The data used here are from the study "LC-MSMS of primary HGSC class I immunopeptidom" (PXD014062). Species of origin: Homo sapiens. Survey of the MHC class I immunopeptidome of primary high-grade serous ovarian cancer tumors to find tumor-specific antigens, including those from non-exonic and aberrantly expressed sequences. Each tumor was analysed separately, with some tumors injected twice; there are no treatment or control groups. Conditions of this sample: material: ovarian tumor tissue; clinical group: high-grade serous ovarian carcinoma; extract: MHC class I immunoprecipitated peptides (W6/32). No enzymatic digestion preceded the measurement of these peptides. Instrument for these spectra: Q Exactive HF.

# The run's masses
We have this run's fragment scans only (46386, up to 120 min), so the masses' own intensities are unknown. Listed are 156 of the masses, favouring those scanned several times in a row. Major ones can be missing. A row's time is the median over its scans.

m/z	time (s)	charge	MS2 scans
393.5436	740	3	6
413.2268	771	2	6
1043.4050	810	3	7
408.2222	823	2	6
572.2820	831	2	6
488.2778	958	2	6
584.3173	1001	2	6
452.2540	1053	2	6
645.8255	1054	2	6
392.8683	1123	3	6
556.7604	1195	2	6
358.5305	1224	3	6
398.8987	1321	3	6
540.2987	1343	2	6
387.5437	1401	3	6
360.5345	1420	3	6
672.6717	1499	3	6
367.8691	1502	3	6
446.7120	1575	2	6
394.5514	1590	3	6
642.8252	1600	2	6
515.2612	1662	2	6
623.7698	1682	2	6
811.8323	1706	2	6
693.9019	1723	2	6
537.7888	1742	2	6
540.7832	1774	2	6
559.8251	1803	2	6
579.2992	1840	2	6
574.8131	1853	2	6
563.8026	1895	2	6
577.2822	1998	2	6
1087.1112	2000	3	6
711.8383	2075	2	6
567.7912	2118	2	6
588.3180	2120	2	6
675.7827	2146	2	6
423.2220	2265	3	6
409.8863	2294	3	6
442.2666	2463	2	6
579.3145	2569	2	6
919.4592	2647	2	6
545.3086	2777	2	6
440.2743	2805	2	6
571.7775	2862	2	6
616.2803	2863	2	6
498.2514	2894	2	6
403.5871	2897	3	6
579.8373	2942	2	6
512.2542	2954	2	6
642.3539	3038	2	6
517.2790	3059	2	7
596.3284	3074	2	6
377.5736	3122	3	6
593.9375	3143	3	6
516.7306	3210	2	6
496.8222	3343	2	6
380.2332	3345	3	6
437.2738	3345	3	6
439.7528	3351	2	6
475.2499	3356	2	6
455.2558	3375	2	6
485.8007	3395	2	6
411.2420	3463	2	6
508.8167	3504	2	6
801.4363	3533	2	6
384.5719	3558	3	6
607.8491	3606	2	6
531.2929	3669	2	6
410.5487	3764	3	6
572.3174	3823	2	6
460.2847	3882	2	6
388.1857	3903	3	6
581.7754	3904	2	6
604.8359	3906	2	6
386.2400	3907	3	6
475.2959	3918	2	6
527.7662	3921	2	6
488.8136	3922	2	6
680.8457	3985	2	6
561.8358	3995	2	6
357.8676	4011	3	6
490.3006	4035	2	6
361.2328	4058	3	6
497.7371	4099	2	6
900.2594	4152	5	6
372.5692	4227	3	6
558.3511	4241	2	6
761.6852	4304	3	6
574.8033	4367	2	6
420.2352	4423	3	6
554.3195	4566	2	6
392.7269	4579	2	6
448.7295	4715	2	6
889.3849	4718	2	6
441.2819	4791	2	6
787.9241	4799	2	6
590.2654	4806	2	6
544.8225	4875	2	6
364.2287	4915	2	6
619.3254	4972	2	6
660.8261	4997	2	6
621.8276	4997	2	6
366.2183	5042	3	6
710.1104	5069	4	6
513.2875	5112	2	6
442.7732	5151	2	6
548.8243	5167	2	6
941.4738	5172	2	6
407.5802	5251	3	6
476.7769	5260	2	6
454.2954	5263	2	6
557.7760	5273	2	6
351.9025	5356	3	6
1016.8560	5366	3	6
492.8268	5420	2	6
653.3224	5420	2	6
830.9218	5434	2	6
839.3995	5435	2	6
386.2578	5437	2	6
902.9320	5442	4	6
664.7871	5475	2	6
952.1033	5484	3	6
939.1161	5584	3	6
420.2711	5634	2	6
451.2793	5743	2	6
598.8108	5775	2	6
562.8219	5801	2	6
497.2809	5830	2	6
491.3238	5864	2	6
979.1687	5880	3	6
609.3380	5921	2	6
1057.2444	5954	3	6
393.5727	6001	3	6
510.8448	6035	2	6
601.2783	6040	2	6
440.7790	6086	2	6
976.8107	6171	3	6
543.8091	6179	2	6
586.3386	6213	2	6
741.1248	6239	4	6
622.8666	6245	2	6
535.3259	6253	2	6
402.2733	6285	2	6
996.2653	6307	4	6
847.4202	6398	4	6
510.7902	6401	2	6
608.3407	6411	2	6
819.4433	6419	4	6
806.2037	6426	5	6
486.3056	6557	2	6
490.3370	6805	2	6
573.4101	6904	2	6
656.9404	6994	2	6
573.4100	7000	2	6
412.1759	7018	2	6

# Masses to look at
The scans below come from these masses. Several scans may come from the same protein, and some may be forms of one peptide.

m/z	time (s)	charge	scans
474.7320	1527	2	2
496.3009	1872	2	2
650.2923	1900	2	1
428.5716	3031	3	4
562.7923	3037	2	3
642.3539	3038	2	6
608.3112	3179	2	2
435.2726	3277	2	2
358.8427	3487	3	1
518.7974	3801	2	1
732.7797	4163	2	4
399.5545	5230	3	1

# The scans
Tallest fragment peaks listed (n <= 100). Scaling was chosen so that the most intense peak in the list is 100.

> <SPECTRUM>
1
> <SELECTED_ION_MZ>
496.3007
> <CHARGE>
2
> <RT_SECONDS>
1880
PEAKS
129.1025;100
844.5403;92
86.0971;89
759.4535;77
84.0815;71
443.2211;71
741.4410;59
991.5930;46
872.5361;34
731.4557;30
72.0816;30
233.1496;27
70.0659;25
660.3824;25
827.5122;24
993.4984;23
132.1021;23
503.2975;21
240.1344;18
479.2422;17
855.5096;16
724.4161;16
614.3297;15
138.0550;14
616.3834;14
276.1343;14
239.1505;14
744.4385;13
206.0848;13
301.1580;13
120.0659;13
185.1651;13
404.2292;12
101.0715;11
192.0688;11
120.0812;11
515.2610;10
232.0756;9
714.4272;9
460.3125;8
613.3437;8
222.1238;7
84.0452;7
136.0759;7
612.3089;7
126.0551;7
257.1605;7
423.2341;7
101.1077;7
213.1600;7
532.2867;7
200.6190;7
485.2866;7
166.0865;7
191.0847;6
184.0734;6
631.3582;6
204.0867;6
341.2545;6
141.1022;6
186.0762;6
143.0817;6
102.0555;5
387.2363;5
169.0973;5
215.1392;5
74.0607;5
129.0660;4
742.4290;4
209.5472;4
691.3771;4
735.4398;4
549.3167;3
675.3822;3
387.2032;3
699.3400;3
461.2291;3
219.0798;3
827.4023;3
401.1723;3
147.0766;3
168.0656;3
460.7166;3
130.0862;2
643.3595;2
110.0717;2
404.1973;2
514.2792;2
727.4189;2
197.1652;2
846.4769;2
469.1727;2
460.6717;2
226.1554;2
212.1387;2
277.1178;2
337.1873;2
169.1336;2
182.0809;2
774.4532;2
What each peak is:
m/z 120.0659: y1+
m/z 233.1496: y2+
m/z 460.3125: y4+
m/z 735.4398: y6+
m/z 257.1605: b2+
m/z 404.2292: b3+
m/z 532.2867: b4+
m/z 660.3824: b5+
m/z 759.4535: b6+
m/z 872.5361: b7+
m/z 102.0555: y1-H2O+
m/z 215.1392: y2-H2O+
m/z 846.4769: y7-NH3+
m/z 239.1505: b2-H2O+
m/z 240.1344: b2-NH3+
m/z 387.2032: b3-NH3+
m/z 514.2792: b4-H2O+
m/z 515.2610: b4-NH3+
m/z 643.3595: b5-NH3+
m/z 741.4410: b6-H2O+
m/z 742.4290: b6-NH3+
m/z 855.5096: b7-NH3+
m/z 101.1077: a1+
m/z 731.4557: a6+
m/z 844.5403: a7+
m/z 991.5930: p+
m/z 341.2545: int KVI
m/z 503.2975: int FQKV
m/z 72.0816: imm V
m/z 74.0607: imm T
m/z 84.0452: imm Q-NH3
m/z 84.0815: imm K-NH3
m/z 86.0971: imm L/I
m/z 101.0715: imm Q
m/z 120.0812: imm F
Best hit: KQFQKVIT (prob. 99%)
From: Staphylococcal nuclease domain-containing protein 1 (SND1, Q7KZF4)

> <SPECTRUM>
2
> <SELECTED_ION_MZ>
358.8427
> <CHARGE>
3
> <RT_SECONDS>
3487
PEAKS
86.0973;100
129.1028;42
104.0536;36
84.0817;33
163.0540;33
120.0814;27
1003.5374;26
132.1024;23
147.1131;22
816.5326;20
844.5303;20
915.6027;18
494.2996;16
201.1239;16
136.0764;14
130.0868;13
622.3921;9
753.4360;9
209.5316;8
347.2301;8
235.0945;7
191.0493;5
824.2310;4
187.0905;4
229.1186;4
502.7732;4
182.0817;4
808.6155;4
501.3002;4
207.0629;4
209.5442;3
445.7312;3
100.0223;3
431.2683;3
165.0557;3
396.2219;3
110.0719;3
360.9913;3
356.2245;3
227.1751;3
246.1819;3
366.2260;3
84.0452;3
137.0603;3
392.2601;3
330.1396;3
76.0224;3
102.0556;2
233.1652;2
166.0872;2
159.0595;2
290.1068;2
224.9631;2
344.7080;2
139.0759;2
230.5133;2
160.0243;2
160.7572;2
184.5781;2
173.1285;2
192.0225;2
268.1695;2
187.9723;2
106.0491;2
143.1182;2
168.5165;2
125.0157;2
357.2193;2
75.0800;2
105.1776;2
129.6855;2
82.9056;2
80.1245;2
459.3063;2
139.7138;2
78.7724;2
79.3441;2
What each peak is:
m/z 147.1131: y1+
m/z 246.1819: y2+
m/z 347.2301: y3+
m/z 494.2996: y4+
m/z 622.3921: y5+
m/z 753.4360: y6+
m/z 191.0493: b2+
m/z 129.1028: y1-H2O+
m/z 130.0868: y1-NH3+
m/z 163.0540: a2+
m/z 84.0817: imm K-NH3
m/z 104.0536: imm M
m/z 120.0814: imm F
Best hit: SCMMKFTVK (prob. 99%)
From: Coatomer subunit gamma-1 (COPG1, Q9Y678)

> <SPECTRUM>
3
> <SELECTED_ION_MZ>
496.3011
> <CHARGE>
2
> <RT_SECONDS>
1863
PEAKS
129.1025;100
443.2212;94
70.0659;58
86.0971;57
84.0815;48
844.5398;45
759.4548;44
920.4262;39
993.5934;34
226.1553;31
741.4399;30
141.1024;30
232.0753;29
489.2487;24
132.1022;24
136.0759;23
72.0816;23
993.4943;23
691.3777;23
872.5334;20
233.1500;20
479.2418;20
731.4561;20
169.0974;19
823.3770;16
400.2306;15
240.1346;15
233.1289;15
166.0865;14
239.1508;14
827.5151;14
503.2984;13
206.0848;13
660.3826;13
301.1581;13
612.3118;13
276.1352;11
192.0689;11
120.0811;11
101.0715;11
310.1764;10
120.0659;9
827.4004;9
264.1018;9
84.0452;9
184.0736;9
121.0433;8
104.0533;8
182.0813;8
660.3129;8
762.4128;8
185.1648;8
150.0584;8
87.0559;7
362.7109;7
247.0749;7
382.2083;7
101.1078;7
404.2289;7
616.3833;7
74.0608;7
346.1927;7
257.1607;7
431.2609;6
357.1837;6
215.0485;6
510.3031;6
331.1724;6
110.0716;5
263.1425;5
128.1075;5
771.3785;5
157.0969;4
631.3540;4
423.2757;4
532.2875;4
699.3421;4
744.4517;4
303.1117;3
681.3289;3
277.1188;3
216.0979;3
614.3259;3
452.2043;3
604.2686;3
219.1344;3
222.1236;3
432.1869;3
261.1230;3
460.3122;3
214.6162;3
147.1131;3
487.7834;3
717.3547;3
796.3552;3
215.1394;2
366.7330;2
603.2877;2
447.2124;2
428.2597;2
The same precursor as scan 1 and at about the same time. Recurring here: that scan's b3+, b4+, b5+, b6+, b7+, y1+, y2+ and y4+.
What each peak is:
m/z 120.0659: y1+
m/z 233.1500: y2+
m/z 460.3122: y4+
m/z 257.1607: b2+
m/z 404.2289: b3+
m/z 532.2875: b4+
m/z 660.3826: b5+
m/z 759.4548: b6+
m/z 872.5334: b7+
m/z 215.1394: y2-H2O+
m/z 239.1508: b2-H2O+
m/z 240.1346: b2-NH3+
m/z 741.4399: b6-H2O+
m/z 428.2597: b7-NH3++
m/z 101.1078: a1+
m/z 731.4561: a6+
m/z 844.5398: a7+
m/z 487.7834: p-NH3++
m/z 503.2984: int FQKV
m/z 72.0816: imm V
m/z 74.0608: imm T
m/z 84.0452: imm Q-NH3
m/z 84.0815: imm K-NH3
m/z 86.0971: imm L/I
m/z 101.0715: imm Q
m/z 120.0811: imm F
Best hit: KQFQKVIT (prob. 99%)
From: Staphylococcal nuclease domain-containing protein 1 (SND1, Q7KZF4)
Probable co-eluting peptide: APYGNPKNM (2+, m/z 496.24): y1+ 150.0584, b2+ 169.0974, y2+ 264.1018, y4+ 489.2487, y5+ 603.2877, y6+ 660.3129, y7+ 823.3770, y8+ 920.4262

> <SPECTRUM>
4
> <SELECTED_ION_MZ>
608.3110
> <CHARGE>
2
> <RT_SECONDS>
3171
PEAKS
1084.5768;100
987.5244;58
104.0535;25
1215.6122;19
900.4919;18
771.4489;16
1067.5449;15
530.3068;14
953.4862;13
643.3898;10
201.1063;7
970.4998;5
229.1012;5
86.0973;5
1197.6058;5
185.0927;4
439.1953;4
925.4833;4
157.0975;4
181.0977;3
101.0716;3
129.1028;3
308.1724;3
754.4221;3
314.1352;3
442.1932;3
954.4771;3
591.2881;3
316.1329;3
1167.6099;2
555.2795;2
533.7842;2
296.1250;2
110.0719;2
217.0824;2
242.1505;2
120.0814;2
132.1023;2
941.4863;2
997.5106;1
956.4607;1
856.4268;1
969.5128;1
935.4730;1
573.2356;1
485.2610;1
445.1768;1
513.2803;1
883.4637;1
What each peak is:
m/z 132.1023: y1+
m/z 530.3068: y4+
m/z 643.3898: y5+
m/z 771.4489: y6+
m/z 900.4919: y7+
m/z 987.5244: y8+
m/z 1084.5768: y9+
m/z 229.1012: b2+
m/z 316.1329: b3+
m/z 445.1768: b4+
m/z 573.2356: b5+
m/z 956.4607: b8+
m/z 242.1505: y2-H2O+
m/z 513.2803: y4-NH3+
m/z 754.4221: y6-NH3+
m/z 883.4637: y7-NH3+
m/z 969.5128: y8-H2O+
m/z 970.4998: y8-NH3+
m/z 485.2610: y8-H2O++
m/z 1067.5449: y9-NH3+
m/z 533.7842: y9-H2O++
m/z 201.1063: a2+
m/z 1215.6122: p+
m/z 157.0975: int PS-CO
m/z 185.0927: int PS
m/z 217.0824: int SE
m/z 296.1250: int PSE-H2O
m/z 314.1352: int PSE
m/z 442.1932: int PSEQ
m/z 555.2795: int PSEQI
m/z 86.0973: imm L/I
m/z 101.0716: imm Q
m/z 104.0535: imm M
Best hit: MPSEQIRNQL (prob. 99%)
From: Eukaryotic translation initiation factor 3 subunit A (EIF3A, Q14152)

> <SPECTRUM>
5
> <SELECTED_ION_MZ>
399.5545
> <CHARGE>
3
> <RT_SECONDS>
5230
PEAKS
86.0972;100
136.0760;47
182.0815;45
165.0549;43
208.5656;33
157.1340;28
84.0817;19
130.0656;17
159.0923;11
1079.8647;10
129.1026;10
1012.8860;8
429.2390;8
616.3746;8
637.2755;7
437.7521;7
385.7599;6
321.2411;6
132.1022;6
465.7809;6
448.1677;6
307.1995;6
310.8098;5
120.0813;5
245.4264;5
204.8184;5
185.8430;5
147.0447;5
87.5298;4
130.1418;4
What each peak is: nothing assigned
Best hit: unknown

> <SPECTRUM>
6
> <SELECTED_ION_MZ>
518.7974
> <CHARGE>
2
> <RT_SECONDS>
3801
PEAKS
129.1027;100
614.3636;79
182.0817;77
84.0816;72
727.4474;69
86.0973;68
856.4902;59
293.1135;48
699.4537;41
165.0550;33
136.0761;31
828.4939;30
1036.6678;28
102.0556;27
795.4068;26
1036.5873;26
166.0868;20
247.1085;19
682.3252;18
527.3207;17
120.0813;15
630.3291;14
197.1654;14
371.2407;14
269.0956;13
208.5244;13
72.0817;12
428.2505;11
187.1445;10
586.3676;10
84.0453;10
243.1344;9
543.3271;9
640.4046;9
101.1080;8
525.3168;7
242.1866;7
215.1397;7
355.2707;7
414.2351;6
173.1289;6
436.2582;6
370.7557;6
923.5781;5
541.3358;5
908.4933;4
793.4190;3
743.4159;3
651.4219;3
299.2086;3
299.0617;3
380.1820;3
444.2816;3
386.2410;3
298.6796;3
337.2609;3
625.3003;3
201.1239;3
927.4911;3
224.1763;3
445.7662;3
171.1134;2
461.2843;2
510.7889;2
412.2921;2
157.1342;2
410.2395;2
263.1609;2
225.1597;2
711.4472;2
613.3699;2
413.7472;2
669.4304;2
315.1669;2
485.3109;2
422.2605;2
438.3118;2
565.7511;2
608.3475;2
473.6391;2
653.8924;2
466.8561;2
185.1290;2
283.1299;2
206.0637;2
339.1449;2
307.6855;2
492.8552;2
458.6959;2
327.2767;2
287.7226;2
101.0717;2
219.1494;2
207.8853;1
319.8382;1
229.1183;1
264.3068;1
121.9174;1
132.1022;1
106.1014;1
What each peak is:
m/z 166.0868: y1+
m/z 269.0956: y2+
m/z 625.3003: y5+
m/z 682.3252: y6+
m/z 795.4068: y7+
m/z 908.4933: y8+
m/z 242.1866: b2+
m/z 355.2707: b3+
m/z 412.2921: b4+
m/z 669.4304: b6+
m/z 436.2582: b8++
m/z 224.1763: b2-H2O+
m/z 225.1597: b2-NH3+
m/z 337.2609: b3-H2O+
m/z 651.4219: b6-H2O+
m/z 101.1080: a1+
m/z 327.2767: a3+
m/z 1036.5873: p+
m/z 72.0817: imm V
m/z 84.0453: imm E-H2O
m/z 84.0816: imm K-NH3
m/z 86.0973: imm L/I
m/z 102.0556: imm E
m/z 120.0813: imm F
Best hit: KLIGKEVCF (prob. 99%)
From: Staphylococcal nuclease domain-containing protein 1 (SND1, Q7KZF4)

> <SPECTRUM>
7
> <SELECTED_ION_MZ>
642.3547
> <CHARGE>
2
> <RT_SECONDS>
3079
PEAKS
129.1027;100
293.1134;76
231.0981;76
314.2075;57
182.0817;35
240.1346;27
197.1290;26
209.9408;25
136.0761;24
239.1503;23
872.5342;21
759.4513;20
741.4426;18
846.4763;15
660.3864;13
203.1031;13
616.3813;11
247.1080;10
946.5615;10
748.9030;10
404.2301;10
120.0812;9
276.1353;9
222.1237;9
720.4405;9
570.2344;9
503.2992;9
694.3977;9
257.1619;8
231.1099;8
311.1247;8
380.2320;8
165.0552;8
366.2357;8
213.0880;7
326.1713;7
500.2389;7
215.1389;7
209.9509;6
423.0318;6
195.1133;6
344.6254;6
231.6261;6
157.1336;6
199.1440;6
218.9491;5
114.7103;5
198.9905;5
Relative to scan 3, this peptide measures about 292.11 Da heavier. The peaks in common include that scan's b2+, b3+, b5+, b6+ and b7+.
What each peak is:
m/z 182.0817: y1+
m/z 311.1247: y2+
m/z 257.1619: b2+
m/z 404.2301: b3+
m/z 660.3864: b5+
m/z 759.4513: b6+
m/z 380.2320: b6++
m/z 872.5342: b7+
m/z 293.1134: y2-H2O+
m/z 239.1503: b2-H2O+
m/z 240.1346: b2-NH3+
m/z 741.4426: b6-H2O+
m/z 314.2075: int VIT
m/z 503.2992: int FQKV
m/z 120.0812: imm F
m/z 136.0761: imm Y
Best hit: KQFQKVITEY (prob. 99%)
From: Staphylococcal nuclease domain-containing protein 1 (SND1, Q7KZF4)

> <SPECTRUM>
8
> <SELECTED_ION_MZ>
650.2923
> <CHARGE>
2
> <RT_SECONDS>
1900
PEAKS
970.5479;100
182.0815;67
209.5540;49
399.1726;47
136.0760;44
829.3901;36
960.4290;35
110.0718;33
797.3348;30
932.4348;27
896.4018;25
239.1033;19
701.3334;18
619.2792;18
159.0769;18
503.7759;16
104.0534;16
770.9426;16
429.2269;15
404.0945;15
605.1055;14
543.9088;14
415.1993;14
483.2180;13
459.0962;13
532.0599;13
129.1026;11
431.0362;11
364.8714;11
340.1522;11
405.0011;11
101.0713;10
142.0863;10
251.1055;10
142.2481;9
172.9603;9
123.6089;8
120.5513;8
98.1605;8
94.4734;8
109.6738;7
What each peak is:
m/z 182.0815: y1+
m/z 239.1033: y2+
m/z 340.1522: y3+
m/z 415.1993: b4+
m/z 701.3334: b7+
m/z 829.3901: b9+
m/z 960.4290: b10+
m/z 932.4348: a10+
m/z 101.0713: imm Q
m/z 104.0534: imm M
m/z 136.0760: imm Y
Best hit: SNRGASQAGMTGY (prob. 99%)
From: Transgelin (TAGLN, Q01995)

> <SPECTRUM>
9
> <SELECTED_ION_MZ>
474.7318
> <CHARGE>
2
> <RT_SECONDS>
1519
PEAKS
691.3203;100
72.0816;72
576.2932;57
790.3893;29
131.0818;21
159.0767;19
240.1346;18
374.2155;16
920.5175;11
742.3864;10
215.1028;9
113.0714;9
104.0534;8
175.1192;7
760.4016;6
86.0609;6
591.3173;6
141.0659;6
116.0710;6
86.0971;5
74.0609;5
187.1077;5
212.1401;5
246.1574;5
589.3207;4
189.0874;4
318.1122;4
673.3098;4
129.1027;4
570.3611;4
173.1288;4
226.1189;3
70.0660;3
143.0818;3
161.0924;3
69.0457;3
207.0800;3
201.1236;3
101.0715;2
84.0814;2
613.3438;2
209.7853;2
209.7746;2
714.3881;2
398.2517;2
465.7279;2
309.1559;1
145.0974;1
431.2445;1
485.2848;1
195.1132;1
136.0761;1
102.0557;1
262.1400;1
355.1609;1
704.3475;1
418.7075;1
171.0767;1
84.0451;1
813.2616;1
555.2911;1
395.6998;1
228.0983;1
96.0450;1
What each peak is:
m/z 175.1192: y1+
m/z 246.1574: y2+
m/z 374.2155: y3+
m/z 576.2932: y5+
m/z 691.3203: y6+
m/z 790.3893: y7+
m/z 395.6998: y7++
m/z 159.0767: b2+
m/z 673.3098: y6-H2O+
m/z 141.0659: b2-H2O+
m/z 240.1346: b3-H2O+
m/z 355.1609: b4-H2O+
m/z 131.0818: a2+
m/z 465.7279: p-H2O++
m/z 173.1288: int TV-CO
m/z 187.1077: int VD-CO
m/z 201.1236: int TV
m/z 215.1028: int VD
m/z 318.1122: int VDC
m/z 72.0816: imm V
m/z 74.0609: imm T
m/z 84.0451: imm Q-NH3
m/z 101.0715: imm Q
Best hit: GTVDCVQAR (prob. 99%)
From: Programmed cell death protein 4 (PDCD4, Q53EL6)

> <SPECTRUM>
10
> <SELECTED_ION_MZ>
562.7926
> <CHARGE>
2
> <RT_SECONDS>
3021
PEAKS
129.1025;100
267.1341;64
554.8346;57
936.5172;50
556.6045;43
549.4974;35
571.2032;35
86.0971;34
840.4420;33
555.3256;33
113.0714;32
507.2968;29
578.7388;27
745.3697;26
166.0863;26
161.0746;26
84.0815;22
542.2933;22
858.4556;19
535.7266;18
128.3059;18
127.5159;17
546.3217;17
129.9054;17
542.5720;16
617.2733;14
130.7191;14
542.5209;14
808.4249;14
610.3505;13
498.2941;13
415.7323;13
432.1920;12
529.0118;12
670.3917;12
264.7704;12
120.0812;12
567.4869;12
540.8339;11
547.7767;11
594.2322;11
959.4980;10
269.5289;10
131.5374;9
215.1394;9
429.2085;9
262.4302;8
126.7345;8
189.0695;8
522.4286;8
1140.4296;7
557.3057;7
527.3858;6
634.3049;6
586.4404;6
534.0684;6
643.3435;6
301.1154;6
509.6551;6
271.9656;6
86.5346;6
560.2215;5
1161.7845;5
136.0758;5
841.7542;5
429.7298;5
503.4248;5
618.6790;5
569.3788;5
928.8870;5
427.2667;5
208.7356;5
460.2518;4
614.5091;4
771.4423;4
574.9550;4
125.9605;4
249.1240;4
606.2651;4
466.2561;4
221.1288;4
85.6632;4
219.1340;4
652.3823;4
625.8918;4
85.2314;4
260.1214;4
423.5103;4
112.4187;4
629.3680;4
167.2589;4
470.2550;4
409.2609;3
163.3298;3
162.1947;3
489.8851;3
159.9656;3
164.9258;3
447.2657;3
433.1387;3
What each peak is:
m/z 166.0863: y1+
m/z 267.1341: y2+
m/z 808.4249: y7+
m/z 936.5172: y8+
m/z 189.0695: b2+
m/z 432.1920: b4+
m/z 617.2733: b6+
m/z 745.3697: b7+
m/z 858.4556: b8+
m/z 429.7298: b8++
m/z 959.4980: b9+
m/z 249.1240: y2-H2O+
m/z 460.2518: y8-NH3++
m/z 840.4420: b8-H2O+
m/z 161.0746: a2+
m/z 301.1154: int DGQ
m/z 427.2667: int GQKI
m/z 429.2085: int KDGQ
m/z 84.0815: imm K-NH3
m/z 86.0971: imm L/I
m/z 120.0812: imm F
Best hit: GMKDGQKITF (prob. 99%)
From: DnaJ homolog subfamily A member 1 (DNAJA1, P31689)

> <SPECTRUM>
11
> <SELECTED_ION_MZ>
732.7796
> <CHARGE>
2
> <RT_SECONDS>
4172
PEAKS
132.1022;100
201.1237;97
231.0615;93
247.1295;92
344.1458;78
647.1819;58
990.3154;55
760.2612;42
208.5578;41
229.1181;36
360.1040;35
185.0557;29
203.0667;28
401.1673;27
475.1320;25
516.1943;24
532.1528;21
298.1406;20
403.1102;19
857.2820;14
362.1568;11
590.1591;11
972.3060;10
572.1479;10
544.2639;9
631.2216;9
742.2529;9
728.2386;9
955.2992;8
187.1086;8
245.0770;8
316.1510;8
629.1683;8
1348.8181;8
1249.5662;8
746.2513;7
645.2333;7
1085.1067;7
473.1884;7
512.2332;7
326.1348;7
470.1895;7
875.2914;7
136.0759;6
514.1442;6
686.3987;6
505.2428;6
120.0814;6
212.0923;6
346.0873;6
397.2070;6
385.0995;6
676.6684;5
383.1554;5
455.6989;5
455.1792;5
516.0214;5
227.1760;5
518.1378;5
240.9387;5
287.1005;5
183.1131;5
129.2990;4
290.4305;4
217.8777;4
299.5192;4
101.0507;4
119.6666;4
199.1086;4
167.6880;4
What each peak is:
m/z 132.1022: y1+
m/z 247.1295: y2+
m/z 362.1568: y3+
m/z 231.0615: b2+
m/z 344.1458: b3+
m/z 401.1673: b4+
m/z 516.1943: b5+
m/z 631.2216: b6+
m/z 746.2513: b7+
m/z 875.2914: b8+
m/z 990.3154: b9+
m/z 229.1181: y2-H2O+
m/z 326.1348: b3-H2O+
m/z 383.1554: b4-H2O+
m/z 728.2386: b7-H2O+
m/z 857.2820: b8-H2O+
m/z 972.3060: b9-H2O+
m/z 203.0667: a2+
m/z 316.1510: a3+
m/z 245.0770: int DE
m/z 346.0873: int DDD
m/z 360.1040: int DDE
m/z 403.1102: int GDDD
m/z 473.1884: int DEDI
m/z 475.1320: int DDDE
Best hit: DDIGDDDEDIDDI (prob. 99%)
From: Eukaryotic translation initiation factor 1A, Y-chromosomal (EIF1AY, O14602) (or a close relative)

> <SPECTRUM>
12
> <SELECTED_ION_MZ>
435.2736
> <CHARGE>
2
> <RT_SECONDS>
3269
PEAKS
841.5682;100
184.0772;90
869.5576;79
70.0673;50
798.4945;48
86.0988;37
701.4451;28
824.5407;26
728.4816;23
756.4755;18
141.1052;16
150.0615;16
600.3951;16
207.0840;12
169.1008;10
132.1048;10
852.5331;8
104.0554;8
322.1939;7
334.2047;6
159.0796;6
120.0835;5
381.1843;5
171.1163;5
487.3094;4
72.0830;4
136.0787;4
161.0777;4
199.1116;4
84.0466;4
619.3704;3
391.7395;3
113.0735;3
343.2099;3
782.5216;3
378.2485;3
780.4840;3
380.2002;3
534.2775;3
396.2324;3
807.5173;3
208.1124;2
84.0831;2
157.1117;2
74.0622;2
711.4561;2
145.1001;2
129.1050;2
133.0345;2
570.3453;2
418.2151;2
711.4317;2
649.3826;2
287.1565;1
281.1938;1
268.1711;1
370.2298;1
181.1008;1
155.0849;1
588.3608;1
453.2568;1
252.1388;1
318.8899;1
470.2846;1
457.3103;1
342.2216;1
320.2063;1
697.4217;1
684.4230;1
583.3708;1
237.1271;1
What each peak is: nothing assigned
Best hit: no confident match

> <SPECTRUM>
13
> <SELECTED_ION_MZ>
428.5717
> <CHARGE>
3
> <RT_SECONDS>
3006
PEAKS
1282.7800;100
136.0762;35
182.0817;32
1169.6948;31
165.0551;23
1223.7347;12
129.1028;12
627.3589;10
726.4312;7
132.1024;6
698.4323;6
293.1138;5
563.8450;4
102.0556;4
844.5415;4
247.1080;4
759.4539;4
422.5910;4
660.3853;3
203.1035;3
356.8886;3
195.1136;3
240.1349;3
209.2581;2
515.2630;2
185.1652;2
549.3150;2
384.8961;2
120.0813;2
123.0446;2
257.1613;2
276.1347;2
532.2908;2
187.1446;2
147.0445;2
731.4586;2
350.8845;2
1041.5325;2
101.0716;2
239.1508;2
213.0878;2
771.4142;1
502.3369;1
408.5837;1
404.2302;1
Same neutral mass as scan 7, in a different charge state. Recurring here: that scan's b2+, b3+, b5+, b6+ and y1+.
What each peak is:
m/z 182.0817: y1+
m/z 257.1613: b2+
m/z 404.2302: b3+
m/z 532.2908: b4+
m/z 660.3853: b5+
m/z 759.4539: b6+
m/z 293.1138: y2-H2O+
m/z 239.1508: b2-H2O+
m/z 240.1349: b2-NH3+
m/z 515.2630: b4-NH3+
m/z 731.4586: a6+
m/z 101.0716: imm Q
m/z 102.0556: imm E
m/z 120.0813: imm F
m/z 136.0762: imm Y
Best hit: KQFQKVITEY (prob. 99%)
From: Staphylococcal nuclease domain-containing protein 1 (SND1, Q7KZF4)

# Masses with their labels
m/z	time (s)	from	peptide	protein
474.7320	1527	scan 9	GTVDCVQAR	PDCD4
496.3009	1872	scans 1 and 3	KQFQKVIT	SND1
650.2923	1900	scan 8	SNRGASQAGMTGY	TAGLN
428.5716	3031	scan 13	KQFQKVITEY	SND1
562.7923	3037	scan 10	GMKDGQKITF	DNAJA1
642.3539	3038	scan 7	KQFQKVITEY	SND1
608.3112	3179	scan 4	MPSEQIRNQL	EIF3A
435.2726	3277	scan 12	unknown	-
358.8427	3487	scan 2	SCMMKFTVK	COPG1
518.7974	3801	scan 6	KLIGKEVCF	SND1
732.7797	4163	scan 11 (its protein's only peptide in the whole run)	DDIGDDDEDIDDI	EIF1AY (or a close relative) (rests on one peptide)
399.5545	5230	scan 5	unknown	-

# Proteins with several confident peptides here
- Scans 1, 3, 6, 7 and 13: 3 peptides of Staphylococcal nuclease domain-containing protein 1 (SND1, Q7KZF4). These scans cover residues 89-97 and 869-878 of its 910 residues.